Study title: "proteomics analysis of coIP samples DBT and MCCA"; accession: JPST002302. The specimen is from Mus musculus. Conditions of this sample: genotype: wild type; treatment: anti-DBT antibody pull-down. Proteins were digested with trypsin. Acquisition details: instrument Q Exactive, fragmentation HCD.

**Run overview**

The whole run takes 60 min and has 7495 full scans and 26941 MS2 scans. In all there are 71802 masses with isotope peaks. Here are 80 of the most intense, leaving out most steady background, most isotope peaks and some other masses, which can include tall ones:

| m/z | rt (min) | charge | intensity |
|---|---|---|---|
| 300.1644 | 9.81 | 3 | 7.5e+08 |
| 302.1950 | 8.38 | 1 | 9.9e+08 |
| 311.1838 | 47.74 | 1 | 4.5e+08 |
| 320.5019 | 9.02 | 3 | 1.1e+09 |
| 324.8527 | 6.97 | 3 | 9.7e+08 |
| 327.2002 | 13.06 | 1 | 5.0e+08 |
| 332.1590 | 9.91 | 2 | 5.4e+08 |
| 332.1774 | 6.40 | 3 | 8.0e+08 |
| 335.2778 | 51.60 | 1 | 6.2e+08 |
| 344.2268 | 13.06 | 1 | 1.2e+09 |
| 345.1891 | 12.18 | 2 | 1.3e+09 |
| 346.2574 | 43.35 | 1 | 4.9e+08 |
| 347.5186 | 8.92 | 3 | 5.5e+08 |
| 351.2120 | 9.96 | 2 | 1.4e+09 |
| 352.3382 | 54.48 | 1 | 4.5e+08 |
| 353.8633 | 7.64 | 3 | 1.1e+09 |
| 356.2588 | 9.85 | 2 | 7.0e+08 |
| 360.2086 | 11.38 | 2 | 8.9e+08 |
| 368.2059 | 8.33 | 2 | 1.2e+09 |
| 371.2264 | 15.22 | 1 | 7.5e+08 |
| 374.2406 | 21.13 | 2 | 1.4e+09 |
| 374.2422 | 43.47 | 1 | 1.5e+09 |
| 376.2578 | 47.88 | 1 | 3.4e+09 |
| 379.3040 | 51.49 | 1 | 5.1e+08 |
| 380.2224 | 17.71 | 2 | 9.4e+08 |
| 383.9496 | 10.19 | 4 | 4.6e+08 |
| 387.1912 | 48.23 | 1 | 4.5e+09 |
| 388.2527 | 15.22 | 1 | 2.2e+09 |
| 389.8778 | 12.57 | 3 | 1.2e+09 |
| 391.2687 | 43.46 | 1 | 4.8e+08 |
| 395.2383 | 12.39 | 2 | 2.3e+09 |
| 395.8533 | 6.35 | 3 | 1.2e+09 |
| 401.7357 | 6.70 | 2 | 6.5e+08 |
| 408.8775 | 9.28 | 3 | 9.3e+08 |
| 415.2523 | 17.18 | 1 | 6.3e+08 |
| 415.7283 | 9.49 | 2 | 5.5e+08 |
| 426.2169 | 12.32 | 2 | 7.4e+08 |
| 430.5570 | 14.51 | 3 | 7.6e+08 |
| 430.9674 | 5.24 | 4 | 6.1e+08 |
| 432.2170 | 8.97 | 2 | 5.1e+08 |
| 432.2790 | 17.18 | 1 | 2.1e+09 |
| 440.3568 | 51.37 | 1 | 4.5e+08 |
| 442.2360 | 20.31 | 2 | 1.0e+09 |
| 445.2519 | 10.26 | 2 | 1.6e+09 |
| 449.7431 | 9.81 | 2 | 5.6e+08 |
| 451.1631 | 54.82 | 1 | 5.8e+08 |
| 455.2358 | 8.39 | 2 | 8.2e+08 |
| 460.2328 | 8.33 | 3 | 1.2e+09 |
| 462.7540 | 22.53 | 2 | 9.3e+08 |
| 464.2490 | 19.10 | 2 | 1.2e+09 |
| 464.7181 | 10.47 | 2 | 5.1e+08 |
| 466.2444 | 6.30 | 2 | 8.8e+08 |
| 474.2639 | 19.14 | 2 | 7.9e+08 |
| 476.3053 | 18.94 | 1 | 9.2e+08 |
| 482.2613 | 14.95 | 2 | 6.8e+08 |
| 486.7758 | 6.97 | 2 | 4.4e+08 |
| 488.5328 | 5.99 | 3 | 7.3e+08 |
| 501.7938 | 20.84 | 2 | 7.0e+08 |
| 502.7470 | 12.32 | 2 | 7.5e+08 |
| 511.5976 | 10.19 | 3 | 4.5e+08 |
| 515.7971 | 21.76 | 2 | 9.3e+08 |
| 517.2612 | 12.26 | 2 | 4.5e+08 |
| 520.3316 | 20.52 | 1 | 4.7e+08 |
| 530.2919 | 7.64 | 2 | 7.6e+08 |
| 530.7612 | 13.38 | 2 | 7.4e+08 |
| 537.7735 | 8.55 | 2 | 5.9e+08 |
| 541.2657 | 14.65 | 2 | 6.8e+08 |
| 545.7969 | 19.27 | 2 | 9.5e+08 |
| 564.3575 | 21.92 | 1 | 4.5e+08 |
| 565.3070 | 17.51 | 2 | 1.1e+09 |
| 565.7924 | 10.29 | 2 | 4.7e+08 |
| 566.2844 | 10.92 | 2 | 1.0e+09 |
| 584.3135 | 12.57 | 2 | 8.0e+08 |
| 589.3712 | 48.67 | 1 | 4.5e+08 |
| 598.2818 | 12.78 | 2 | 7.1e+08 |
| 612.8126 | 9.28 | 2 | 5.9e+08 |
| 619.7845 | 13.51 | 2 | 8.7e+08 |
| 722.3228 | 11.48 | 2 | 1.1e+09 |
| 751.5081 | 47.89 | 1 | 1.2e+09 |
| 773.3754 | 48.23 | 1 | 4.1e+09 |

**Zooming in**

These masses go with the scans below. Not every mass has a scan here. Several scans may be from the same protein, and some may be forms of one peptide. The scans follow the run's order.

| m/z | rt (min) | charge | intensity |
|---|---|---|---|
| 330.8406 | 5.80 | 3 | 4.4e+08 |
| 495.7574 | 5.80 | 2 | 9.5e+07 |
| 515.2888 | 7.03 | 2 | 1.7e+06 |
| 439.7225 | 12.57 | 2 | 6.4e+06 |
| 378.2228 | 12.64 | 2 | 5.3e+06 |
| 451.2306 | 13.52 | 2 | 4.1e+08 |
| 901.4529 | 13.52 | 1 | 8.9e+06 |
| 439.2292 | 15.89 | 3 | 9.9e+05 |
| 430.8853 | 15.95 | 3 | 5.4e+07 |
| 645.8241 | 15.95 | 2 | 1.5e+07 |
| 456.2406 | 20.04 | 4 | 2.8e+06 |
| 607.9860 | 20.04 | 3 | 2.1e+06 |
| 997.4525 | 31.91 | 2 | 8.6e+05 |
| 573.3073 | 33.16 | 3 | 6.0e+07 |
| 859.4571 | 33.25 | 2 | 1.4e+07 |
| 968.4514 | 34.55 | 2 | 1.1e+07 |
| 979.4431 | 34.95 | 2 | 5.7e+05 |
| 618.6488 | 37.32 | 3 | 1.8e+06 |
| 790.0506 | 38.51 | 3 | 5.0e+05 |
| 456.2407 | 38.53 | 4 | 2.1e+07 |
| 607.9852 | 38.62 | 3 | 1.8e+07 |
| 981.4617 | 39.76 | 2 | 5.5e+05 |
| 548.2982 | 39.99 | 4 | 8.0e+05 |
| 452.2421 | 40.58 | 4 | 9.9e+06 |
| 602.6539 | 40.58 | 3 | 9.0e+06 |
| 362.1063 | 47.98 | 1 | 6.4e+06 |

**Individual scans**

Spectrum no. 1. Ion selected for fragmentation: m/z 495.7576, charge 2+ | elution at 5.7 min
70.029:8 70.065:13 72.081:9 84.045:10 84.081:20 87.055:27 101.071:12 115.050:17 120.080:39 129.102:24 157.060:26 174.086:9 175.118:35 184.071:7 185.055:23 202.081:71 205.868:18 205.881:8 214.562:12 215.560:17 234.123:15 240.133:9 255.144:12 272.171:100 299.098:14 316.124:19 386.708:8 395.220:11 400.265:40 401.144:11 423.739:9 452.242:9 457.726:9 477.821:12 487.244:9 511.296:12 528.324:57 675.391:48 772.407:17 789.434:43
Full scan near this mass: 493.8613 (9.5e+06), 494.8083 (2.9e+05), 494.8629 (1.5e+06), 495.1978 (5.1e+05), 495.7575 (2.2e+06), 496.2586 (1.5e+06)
Annotated peaks: 175.118 = y1 +R; 272.171 = y2 +P; 400.265 = y3 +K; 528.324 = y4 +Q; 675.391 = y5 +F; 789.434 = y6 +N; 395.220 = y6^2+; 452.242 = y7^2+ +N; 202.081 = b2 +SN; 316.124 = b3 +N; 255.144 = y2-NH3; 511.296 = y4-NH3; 772.407 = y6-NH3; 386.708 = y6-NH3^2+; 184.071 = b2-H2O; 185.055 = b2-NH3; 299.098 = b3-NH3; 174.086 = a2; 487.244 = precursor-NH3^2+; 70.065 = Imm-P; 84.045 = Imm-Q-NH3; 84.081 = Imm-K-NH3; 87.055 = Imm-N; 101.071 = Imm-Q; 120.080 = Imm-F
Putative IDs:
* SNNFQKPR, probability 99%

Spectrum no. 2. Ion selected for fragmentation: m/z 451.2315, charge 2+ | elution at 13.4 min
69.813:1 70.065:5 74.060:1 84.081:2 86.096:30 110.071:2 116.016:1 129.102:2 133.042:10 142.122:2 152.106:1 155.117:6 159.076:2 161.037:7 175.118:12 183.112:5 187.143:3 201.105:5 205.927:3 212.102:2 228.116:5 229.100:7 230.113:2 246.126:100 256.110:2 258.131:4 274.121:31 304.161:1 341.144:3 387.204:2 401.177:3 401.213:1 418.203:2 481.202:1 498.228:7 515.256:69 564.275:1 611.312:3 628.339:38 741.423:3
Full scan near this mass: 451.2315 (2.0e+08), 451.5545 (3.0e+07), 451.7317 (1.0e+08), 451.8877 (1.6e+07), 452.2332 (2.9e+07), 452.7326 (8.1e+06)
Annotated peaks: 175.118 = y1 +R; 304.161 = y2 +E; 418.203 = y3 +N; 515.256 = y4 +P; 258.131 = y4^2+; 628.339 = y5 +I; 741.423 = y6 +I; 274.121 = b2 +C(cam)I; 387.204 = b3 +I; 401.177 = y3-NH3; 498.228 = y4-NH3; 611.312 = y5-NH3; 256.110 = b2-H2O; 133.042 = a1; 246.126 = a2; 212.102 = int(PN); 341.144 = int(PNE); 70.065 = Imm-P; 86.096 = Imm-L/I
Putative IDs:
* C(cam)IIPNER, probability 99%

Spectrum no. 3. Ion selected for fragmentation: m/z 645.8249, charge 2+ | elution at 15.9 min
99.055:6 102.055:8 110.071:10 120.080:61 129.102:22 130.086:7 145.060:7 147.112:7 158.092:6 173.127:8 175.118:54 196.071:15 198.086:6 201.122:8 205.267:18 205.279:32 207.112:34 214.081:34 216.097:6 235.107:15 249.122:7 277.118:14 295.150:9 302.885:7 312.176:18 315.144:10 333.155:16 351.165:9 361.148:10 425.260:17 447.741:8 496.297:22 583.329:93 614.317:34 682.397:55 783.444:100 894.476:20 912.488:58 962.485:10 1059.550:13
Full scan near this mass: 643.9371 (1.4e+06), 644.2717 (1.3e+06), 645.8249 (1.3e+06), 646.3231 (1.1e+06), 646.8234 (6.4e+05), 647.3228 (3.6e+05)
Annotated peaks: 175.118 = y1 +R; 312.176 = y2 +H; 425.260 = y3 +L; 496.297 = y4 +A; 583.329 = y5 +S; 682.397 = y6 +V; 783.444 = y7 +T; 912.488 = y8 +Q(deam); 1059.550 = y9 +F; 145.060 = b2 +GS; 158.092 = y1-NH3; 295.150 = y2-NH3; 894.476 = y8-H2O; 447.741 = y8-H2O^2+; 214.081 = b3-H2O; 361.148 = b4-H2O; 173.127 = int(TV-CO); 201.122 = int(TV); 207.112 = int(SF-CO); 235.107 = int(SF); 249.122 = int(FQ(deam)-CO); 277.118 = int(FQ(deam)); 110.071 = Imm-H; 120.080 = Imm-F
Putative IDs:
* GSSFQ(deam)TVSALHR, probability 99%

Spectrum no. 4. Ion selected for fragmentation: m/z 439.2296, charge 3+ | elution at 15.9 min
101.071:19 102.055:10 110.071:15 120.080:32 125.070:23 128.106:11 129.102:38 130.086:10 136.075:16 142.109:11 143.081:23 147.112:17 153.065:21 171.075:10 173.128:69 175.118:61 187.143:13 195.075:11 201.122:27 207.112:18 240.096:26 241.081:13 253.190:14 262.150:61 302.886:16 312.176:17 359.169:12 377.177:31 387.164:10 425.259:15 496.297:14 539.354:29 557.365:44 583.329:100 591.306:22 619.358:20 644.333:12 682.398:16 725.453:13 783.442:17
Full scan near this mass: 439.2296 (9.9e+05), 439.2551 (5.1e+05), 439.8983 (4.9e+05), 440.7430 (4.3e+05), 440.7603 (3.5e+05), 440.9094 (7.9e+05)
Against scan 3, the neutral mass is about 25.03 Da heavier. Recurring here: that scan's y1, y2, y3, y4, y5, y6 and y7.
Annotated peaks: 175.118 = y1 +R; 312.176 = y2 +H; 425.259 = y3 +L; 496.297 = y4 +A; 583.329 = y5 +S; 682.398 = y6 +V; 783.442 = y7 +T; 171.075 = b2 +(+26)-GS; 153.065 = b2-H2O; 240.096 = b3-H2O; 387.164 = b4-H2O; 143.081 = a2; 359.169 = int(FQT-H2O); 377.177 = int(FQT); 101.071 = Imm-Q; 110.071 = Imm-H; 120.080 = Imm-F
Putative IDs:
* (+26)-GSSFQTVSALHR, probability 85%
* anything else, probability 15%

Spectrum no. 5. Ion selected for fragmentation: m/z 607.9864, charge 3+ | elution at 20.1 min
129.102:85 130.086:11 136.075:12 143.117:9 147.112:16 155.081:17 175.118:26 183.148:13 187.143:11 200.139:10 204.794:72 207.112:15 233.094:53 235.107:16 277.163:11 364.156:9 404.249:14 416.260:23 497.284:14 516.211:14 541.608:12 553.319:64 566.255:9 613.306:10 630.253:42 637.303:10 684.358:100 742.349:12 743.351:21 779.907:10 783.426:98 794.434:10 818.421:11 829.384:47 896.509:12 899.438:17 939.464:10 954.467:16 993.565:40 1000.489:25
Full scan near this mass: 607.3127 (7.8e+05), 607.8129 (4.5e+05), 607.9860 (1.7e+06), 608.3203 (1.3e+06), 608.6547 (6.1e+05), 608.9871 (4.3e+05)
Annotated peaks: 175.118 = y1 +R; 416.260 = y3 +QL; 553.319 = y4 +H; 277.163 = y4^2+; 684.358 = y5 +M; 783.426 = y6 +V; 896.509 = y7 +L; 993.565 = y8 +P; 497.284 = y8^2+; 541.608 = y14^3+; 200.139 = b2 +KA; 829.384 = b8; 155.081 = int(PG); 516.211 = int(PGVM(ox)D); 630.253 = int(PGVM(ox)DN)
Putative IDs:
* KAPGVM(ox)DNPLVMHQLR, probability 99%

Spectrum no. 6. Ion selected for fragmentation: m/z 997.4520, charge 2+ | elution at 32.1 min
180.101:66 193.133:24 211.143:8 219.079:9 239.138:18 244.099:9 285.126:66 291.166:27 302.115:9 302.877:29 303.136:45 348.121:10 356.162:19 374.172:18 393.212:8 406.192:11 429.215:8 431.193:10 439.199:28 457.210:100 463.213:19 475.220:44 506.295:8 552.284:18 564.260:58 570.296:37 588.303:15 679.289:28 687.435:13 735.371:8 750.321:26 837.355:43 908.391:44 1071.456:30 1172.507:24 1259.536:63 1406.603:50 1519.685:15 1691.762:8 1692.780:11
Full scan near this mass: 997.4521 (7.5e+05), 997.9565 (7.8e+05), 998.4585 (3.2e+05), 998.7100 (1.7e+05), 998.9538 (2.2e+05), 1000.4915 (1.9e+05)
Annotated peaks: 291.166 = y3 +SGK; 406.192 = y4 +D; 463.213 = y5 +G; 564.260 = y6 +T; 679.289 = y7 +D; 750.321 = y8 +A; 837.355 = y9 +S; 908.391 = y10 +A; 1071.456 = y11 +Y; 1172.507 = y12 +T; 1259.536 = y13 +S; 1406.603 = y14 +F; 1519.685 = y15 +L; 1691.762 = y17 +AT; 303.136 = b2 +(ac)-LM(ox); 374.172 = b3 +A; 475.220 = b4 +T; 588.303 = b5 +L; 735.371 = b6 +F; 239.138 = b2-CH4SO; 285.126 = b2-H2O; 356.162 = b3-H2O; 457.210 = b4-H2O; 570.296 = b5-H2O; 219.079 = int(M(ox)A)
Putative IDs:
* (ac)-LM(ox)ATLFSTYASADTGDSGK, probability 85%
* anything else, probability 15%

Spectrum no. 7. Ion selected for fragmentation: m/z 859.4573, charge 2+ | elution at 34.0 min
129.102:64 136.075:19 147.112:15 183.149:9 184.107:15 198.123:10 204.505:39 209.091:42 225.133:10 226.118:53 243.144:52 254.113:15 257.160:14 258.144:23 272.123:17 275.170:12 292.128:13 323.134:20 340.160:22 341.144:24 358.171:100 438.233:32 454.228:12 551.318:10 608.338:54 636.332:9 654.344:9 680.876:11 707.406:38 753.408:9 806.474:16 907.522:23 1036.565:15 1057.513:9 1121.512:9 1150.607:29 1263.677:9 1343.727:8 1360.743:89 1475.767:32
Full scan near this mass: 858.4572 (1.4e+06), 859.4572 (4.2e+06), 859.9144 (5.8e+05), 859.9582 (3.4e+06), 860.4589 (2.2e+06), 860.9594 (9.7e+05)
Annotated peaks: 147.112 = y1 +K; 275.170 = y2 +Q; 438.233 = y3 +Y; 551.318 = y4 +L; 608.338 = y5 +G; 707.406 = y6 +V; 806.474 = y7 +V; 907.522 = y8 +T; 1036.565 = y9 +E; 1150.607 = y10 +N; 1360.743 = y12 +PL; 680.876 = y12^2+; 1475.767 = y13 +D; 243.144 = b2 +NK; 358.171 = b3 +D; 129.102 = y1-H2O; 257.160 = y2-H2O; 258.144 = y2-NH3; 1343.727 = y12-NH3; 225.133 = b2-H2O; 226.118 = b2-NH3; 340.160 = b3-H2O; 341.144 = b3-NH3; 292.128 = int(YQ); 454.228 = int(PLNE); 654.344 = int(PLNETV); 136.075 = Imm-Y
Putative IDs:
* NKDPLNETVVGLYQK, probability 99%

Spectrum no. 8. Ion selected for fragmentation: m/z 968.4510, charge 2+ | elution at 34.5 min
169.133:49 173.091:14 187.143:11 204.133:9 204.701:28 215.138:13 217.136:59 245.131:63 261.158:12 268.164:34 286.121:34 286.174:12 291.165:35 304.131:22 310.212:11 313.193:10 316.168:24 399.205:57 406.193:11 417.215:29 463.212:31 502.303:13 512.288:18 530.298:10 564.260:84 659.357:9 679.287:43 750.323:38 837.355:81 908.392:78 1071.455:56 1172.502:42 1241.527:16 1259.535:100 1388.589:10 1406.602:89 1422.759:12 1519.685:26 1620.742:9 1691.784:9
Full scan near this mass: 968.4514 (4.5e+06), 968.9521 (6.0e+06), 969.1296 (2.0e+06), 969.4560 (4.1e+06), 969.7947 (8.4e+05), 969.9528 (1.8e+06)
Against scan 6, the neutral mass is about 58.00 Da lighter. Shared peaks include scan 6's y8, y9, y10, y11, y12, y13, y14 and y15. Shifted by that mass: that scan's b2 to 245.131, b3 to 316.168, b4 to 417.215, b5 to 530.298.
Annotated peaks: 204.133 = y2 +GK; 291.165 = y3 +S; 406.193 = y4 +D; 463.212 = y5 +G; 564.260 = y6 +T; 679.287 = y7 +D; 750.323 = y8 +A; 837.355 = y9 +S; 908.392 = y10 +A; 1071.455 = y11 +Y; 1172.502 = y12 +T; 1259.535 = y13 +S; 1406.602 = y14 +F; 1519.685 = y15 +L; 1620.742 = y16 +T; 245.131 = b2 +LM; 316.168 = b3 +A; 417.215 = b4 +T; 530.298 = b5 +L; 1241.527 = y13-H2O; 1388.589 = y14-H2O; 399.205 = b4-H2O; 512.288 = b5-H2O; 659.357 = b6-H2O; 217.136 = a2; 502.303 = a5; 173.091 = int(AT); 187.143 = int(TL-CO); 215.138 = int(TL); 261.158 = int(LF); 268.164 = int(ATL-H2O); 286.121 = int(MAT-H2O); 286.174 = int(ATL); 304.131 = int(MAT)
Putative IDs:
* LMATLFSTYASADTGDSGK, probability 99%

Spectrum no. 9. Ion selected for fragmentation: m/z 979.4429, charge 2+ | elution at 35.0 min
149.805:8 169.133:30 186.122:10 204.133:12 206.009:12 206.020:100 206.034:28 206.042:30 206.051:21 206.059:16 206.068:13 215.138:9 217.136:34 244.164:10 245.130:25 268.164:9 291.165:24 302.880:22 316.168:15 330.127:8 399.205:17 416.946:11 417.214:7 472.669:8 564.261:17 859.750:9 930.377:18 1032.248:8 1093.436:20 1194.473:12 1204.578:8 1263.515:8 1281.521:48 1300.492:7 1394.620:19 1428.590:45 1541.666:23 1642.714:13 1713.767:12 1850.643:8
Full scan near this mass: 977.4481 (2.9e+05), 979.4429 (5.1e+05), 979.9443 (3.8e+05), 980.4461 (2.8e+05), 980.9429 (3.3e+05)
Compared with scan 8, the neutral mass is about 21.98 Da heavier. The peaks in common include that scan's b2, b3, b4, y2, y3 and y6. Moved by the same mass: scan 8's y10 to 930.377, y11 to 1093.436, y12 to 1194.473, y13 to 1281.521, y14 to 1428.590.
Annotated peaks: 204.133 = y2 +GK; 291.165 = y3 +S; 564.261 = y6 +TGD; 930.377 = y10; 1093.436 = y11 +Y; 1194.473 = y12 +T; 1281.521 = y13 +S; 1428.590 = y14 +F; 1541.666 = y15 +L; 1642.714 = y16 +T; 1713.767 = y17 +A; 245.130 = b2 +LM; 316.168 = b3 +A; 417.214 = b4 +T; 1394.620 = b13; 186.122 = y2-H2O; 1263.515 = y13-H2O; 399.205 = b4-H2O; 217.136 = a2; 215.138 = int(TL)
Putative IDs:
* LMATLFSTYASADTGDSGK + a sodium ion in place of a proton (+21.982 Da) (site open), probability 90%

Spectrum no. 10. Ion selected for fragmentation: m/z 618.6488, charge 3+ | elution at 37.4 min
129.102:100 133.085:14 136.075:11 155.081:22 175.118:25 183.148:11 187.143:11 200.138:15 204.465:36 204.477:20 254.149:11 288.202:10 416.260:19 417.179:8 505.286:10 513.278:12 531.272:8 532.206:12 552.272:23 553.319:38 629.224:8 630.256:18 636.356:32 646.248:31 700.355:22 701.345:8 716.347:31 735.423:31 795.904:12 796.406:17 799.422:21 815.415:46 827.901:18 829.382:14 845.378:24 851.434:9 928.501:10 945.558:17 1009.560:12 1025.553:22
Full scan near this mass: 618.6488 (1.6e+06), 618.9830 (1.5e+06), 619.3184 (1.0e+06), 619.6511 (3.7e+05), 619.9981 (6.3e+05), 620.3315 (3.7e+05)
Compared with scan 5, the neutral mass is about 31.99 Da heavier. Recurring here: that scan's b2, b8, y1, y3 and y4. Shifted by that mass, divided by the ion's charge: scan 5's y5 to 716.347, y6 to 815.415, y7 to 928.501, y8 to 1025.553, y8^2+ to 513.278.
Annotated peaks: 175.118 = y1 +R; 288.202 = y2 +L; 416.260 = y3 +Q; 553.319 = y4 +H; 716.347 = y5 +M(diox); 815.415 = y6 +V; 928.501 = y7 +L; 1025.553 = y8 +P; 513.278 = y8^2+; 827.901 = y14^2+; 552.272 = y14^3+; 200.138 = b2 +KA; 829.382 = b8; 795.904 = y14-CH4SO^2+; 254.149 = int(PGV); 630.256 = int(PGVM(ox)DN); 796.406 = y14-CH4SO^2+ isotope
Putative IDs:
* KAPGVM(ox)DNPLVM(diox)HQLR, probability 55%
* KAP(ox)GVMDNPLVM(diox)HQLR, probability 35%
These differ only in where the modification sits.

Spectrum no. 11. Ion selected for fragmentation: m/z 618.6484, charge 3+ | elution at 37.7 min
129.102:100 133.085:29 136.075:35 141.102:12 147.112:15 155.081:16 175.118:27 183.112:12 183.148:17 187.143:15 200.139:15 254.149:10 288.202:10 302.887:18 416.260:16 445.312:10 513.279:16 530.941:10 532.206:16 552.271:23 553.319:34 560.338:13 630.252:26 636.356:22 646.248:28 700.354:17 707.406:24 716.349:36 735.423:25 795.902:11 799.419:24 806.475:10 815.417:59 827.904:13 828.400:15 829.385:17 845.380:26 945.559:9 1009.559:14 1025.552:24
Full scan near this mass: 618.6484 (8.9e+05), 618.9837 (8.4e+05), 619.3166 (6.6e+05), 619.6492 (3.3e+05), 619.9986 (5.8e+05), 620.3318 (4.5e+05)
Relative to scan 5, this peptide measures about 31.99 Da heavier. Recurring here: scan 5's b2, b8, y1, y3 and y4. Moved by the same mass, divided by the ion's charge: that scan's y5 to 716.349, y6 to 815.417, y8 to 1025.552, y8^2+ to 513.279, y14^3+ to 552.271.
Annotated peaks: 175.118 = y1 +R; 288.202 = y2 +L; 416.260 = y3 +Q; 553.319 = y4 +H; 716.349 = y5 +M(diox); 815.417 = y6 +V; 1025.552 = y8 +PL; 513.279 = y8^2+; 827.904 = y14^2+; 552.271 = y14^3+; 200.139 = b2 +KA; 829.385 = b8; 795.902 = y14-CH4SO^2+; 183.112 = b2-NH3; 254.149 = int(PGV); 630.252 = int(PGVM(ox)DN); 828.400 = y14^2+ isotope
Putative IDs:
* KAPGVM(ox)DNPLVM(diox)HQLR, probability 50%
* KAP(ox)GVMDNPLVM(diox)HQLR, probability 35%
These differ only in where the modification sits.

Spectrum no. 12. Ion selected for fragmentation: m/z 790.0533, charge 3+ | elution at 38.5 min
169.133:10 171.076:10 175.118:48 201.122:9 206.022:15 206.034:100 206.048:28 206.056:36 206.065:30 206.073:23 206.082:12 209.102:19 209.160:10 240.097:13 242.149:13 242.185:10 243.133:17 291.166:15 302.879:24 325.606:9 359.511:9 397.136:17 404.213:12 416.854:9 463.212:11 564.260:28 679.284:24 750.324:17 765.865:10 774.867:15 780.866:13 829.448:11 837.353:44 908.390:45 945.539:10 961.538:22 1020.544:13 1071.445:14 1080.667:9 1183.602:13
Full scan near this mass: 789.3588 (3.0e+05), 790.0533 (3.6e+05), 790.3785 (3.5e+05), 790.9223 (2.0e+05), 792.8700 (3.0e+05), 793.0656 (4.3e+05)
Annotated peaks: 291.166 = y3 +SGK; 463.212 = y5 +GD; 564.260 = y6 +T; 679.284 = y7 +D; 750.324 = y8 +A; 837.353 = y9 +S; 908.390 = y10 +A; 1071.445 = y11 +Y; 961.538 = b9
Putative IDs:
* SSLKLM(ox)ATLFSTYASADTGDSGK picked at isotope +1, probability 90%

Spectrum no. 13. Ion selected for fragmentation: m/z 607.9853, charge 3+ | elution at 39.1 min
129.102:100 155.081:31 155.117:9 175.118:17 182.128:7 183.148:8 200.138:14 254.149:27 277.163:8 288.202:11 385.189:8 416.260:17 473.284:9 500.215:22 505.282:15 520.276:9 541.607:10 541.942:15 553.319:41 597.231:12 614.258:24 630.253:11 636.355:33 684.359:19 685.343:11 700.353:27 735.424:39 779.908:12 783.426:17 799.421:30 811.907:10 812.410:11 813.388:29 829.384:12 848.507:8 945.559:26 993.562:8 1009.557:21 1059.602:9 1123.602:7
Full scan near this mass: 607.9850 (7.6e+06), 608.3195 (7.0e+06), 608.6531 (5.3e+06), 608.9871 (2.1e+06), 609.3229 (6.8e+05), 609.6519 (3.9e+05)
The same precursor as scan 5, but 19 min later. A modification may sit on another residue here, which would move the fragments between the two sites. The peaks in common include scan 5's b2, y1, y3, y4, y4^2+ and y14^3+.
Annotated peaks: 175.118 = y1 +R; 288.202 = y2 +L; 416.260 = y3 +Q; 553.319 = y4 +H; 277.163 = y4^2+; 700.353 = y5 +M(ox); 799.421 = y6 +V; 1009.557 = y8 +PL; 505.282 = y8^2+; 1123.602 = y9 +N; 685.343 = y11^2+ +MD; 811.907 = y14^2+ +PGV; 541.607 = y14^3+; 200.138 = b2 +KA; 813.388 = b8; 636.355 = y5-CH4SO; 735.424 = y6-CH4SO; 848.507 = y7-CH4SO; 945.559 = y8-CH4SO; 473.284 = y8-CH4SO^2+; 1059.602 = y9-CH4SO; 779.908 = y14-CH4SO^2+; 182.128 = b2-H2O; 254.149 = int(PGV); 385.189 = int(PGVM); 500.215 = int(PGVMD); 614.258 = int(PGVMDN); 541.942 = y14^3+ isotope; 812.410 = y14^2+ isotope
Putative IDs:
* KAPGVMDNPLVM(ox)HQLR, probability 98%

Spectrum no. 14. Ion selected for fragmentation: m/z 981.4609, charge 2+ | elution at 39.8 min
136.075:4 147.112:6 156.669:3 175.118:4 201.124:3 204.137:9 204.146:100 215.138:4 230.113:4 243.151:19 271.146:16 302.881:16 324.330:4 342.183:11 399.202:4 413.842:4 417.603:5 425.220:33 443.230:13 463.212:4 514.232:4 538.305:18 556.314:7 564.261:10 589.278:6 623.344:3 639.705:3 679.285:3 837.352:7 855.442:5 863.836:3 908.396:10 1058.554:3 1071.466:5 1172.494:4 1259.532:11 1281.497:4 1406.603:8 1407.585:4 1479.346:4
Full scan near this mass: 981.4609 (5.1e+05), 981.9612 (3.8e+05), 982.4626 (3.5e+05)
Relative to scan 8, this peptide measures about 26.02 Da heavier. The peaks in common include that scan's y5, y6, y7, y9, y10, y12, y13 and y14. Shifted by that mass: that scan's b2 to 271.146, b3 to 342.183, b4 to 443.230, b5 to 556.314.
Annotated peaks: 147.112 = y1 +K; 463.212 = y5; 564.261 = y6 +T; 679.285 = y7 +D; 837.352 = y9 +SA; 908.396 = y10 +A; 1172.494 = y12 +TY; 1259.532 = y13 +S; 1406.603 = y14 +F; 271.146 = b2 +(+26)-LM; 342.183 = b3 +A; 443.230 = b4 +T; 556.314 = b5 +L; 425.220 = b4-H2O; 538.305 = b5-H2O; 243.151 = a2; 215.138 = int(TL); 230.113 = int(ASA); 136.075 = Imm-Y
Putative IDs:
* (+26)-LMATLFSTYASADTGDSGK, probability 90%

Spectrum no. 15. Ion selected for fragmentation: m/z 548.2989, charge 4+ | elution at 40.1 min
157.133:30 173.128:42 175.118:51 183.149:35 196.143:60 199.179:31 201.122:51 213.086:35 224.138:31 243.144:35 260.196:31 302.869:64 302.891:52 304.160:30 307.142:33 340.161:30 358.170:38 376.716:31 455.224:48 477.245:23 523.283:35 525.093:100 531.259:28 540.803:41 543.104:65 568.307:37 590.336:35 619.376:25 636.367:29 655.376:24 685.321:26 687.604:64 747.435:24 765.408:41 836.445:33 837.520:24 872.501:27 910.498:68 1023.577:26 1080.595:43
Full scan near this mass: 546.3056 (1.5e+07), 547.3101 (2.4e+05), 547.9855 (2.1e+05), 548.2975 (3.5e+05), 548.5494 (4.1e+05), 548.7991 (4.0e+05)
Against scan 7, this peptide measures about 472.27 Da heavier. Recurring here: scan 7's b2 and b3. Shifted by that mass: that scan's y1 to 619.376 (y5 here), y2 to 747.435 (y6 here), y3 to 910.498 (y7 here), y4 to 1023.577 (y8 here), y5 to 1080.595 (y9 here).
Annotated peaks: 260.196 = y2 +LK; 619.376 = y5 +K(cam)SS; 747.435 = y6 +Q; 910.498 = y7 +Y; 1023.577 = y8 +L; 1080.595 = y9 +G; 540.803 = y9^2+; 590.336 = y10^2+ +V; 243.144 = b2 +NK; 358.170 = b3 +D; 455.224 = b4 +P; 568.307 = b5 +L; 340.161 = b3-H2O; 477.245 = int(YQK(cam))
Putative IDs:
* NKDPLNETVVGLYQK(cam)SSLK, probability 70%
* anything else, probability 30%

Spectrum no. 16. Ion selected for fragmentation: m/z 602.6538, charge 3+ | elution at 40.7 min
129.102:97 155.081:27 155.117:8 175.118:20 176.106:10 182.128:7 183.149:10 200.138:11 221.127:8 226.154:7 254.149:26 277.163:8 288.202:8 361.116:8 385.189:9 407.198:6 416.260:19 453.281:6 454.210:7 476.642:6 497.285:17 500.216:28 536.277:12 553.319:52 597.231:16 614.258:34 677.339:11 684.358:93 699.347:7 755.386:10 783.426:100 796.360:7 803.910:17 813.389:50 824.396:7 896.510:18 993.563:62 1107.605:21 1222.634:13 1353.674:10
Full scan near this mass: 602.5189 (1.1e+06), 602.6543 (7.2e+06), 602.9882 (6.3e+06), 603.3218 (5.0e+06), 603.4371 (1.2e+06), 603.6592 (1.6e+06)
Compared with scan 13, the neutral mass is about 15.99 Da lighter. Shared peaks include scan 13's b2, b8, y1, y2, y3, y4 and y4^2+. Shifted by that mass, divided by the ion's charge: that scan's y5 to 684.358, y6 to 783.426, y8 to 993.563, y8^2+ to 497.285, y9 to 1107.605.
Annotated peaks: 175.118 = y1 +R; 288.202 = y2 +L; 416.260 = y3 +Q; 553.319 = y4 +H; 277.163 = y4^2+; 684.358 = y5 +M; 783.426 = y6 +V; 896.510 = y7 +L; 993.563 = y8 +P; 497.285 = y8^2+; 1107.605 = y9 +N; 1222.634 = y10 +D; 1353.674 = y11 +M; 677.339 = y11^2+; 755.386 = y13^2+ +GV; 803.910 = y14^2+ +P; 536.277 = y14^3+; 200.138 = b2 +KA; 453.281 = b5 +PGV; 699.347 = b7 +MD; 813.389 = b8 +N; 407.198 = b8^2+; 182.128 = b2-H2O; 796.360 = b8-NH3; 155.081 = int(PG); 254.149 = int(PGV); 361.116 = int(MDN); 385.189 = int(PGVM); 500.216 = int(PGVMD); 614.258 = int(PGVMDN)
Putative IDs:
* KAPGVMDNPLVMHQLR, probability 99%

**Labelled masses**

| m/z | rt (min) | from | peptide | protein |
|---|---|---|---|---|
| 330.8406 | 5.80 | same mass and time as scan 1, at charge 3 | SNNFQKPR | Myh6 (or a close relative) |
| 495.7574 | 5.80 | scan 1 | SNNFQKPR | Myh6 (or a close relative) |
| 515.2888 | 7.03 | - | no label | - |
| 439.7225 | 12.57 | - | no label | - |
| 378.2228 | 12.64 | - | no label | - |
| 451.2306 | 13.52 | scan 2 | C(cam)IIPNER | Myh6 |
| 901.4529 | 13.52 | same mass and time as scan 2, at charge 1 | C(cam)IIPNER | Myh6 |
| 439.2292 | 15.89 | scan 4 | (+26)-GSSFQTVSALHR | Myh6 (or a close relative) |
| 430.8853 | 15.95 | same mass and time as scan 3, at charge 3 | GSSFQ(deam)TVSALHR | Myh6 (or a close relative) |
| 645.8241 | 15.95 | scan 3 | GSSFQ(deam)TVSALHR | Myh6 (or a close relative) |
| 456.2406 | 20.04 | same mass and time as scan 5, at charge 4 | KAPGVM(ox)DNPLVMHQLR | Myh6 |
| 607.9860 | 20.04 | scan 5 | KAPGVM(ox)DNPLVMHQLR | Myh6 |
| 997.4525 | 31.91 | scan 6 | (ac)-LM(ox)ATLFSTYASADTGDSGK | Myh6 |
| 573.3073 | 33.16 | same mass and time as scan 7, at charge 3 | NKDPLNETVVGLYQK | Myh6 (or a close relative) |
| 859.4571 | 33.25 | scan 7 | NKDPLNETVVGLYQK | Myh6 (or a close relative) |
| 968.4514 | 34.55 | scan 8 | LMATLFSTYASADTGDSGK | Myh6 |
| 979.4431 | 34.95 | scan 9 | LMATLFSTYASADTGDSGK with a sodium ion in place of a proton (+21.982 Da); the site is not settled | Myh6 |
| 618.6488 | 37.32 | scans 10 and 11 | KAPGVM(ox)DNPLVM(diox)HQLR (site uncertain) | Myh6 |
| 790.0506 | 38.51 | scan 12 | SSLKLM(ox)ATLFSTYASADTGDSGK picked at isotope +1 | Myh6 |
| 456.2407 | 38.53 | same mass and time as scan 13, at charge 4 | KAPGVMDNPLVM(ox)HQLR | Myh6 |
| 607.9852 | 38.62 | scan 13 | KAPGVMDNPLVM(ox)HQLR | Myh6 |
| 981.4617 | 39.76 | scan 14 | (+26)-LMATLFSTYASADTGDSGK | Myh6 |
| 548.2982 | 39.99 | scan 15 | NKDPLNETVVGLYQK(cam)SSLK (uncertain) | Myh6 (or a close relative), if the peptide is right |
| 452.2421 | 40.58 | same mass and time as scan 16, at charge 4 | KAPGVMDNPLVMHQLR | Myh6 |
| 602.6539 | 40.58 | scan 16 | KAPGVMDNPLVMHQLR | Myh6 |
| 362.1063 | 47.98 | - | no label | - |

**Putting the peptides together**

- Scans 1, 2, 3, 4, 5, 6, 7, 8, 9, 10, 11, 12, 13, 14 and 16: 7 peptides of Myosin-6 (Myh6, Q02566). These scans cover residues 561-568, 598-635, 643-654 and 674-696 of its 1938 residues. 3 of the peptides could also come from a close relative. Scan 15 may belong here too.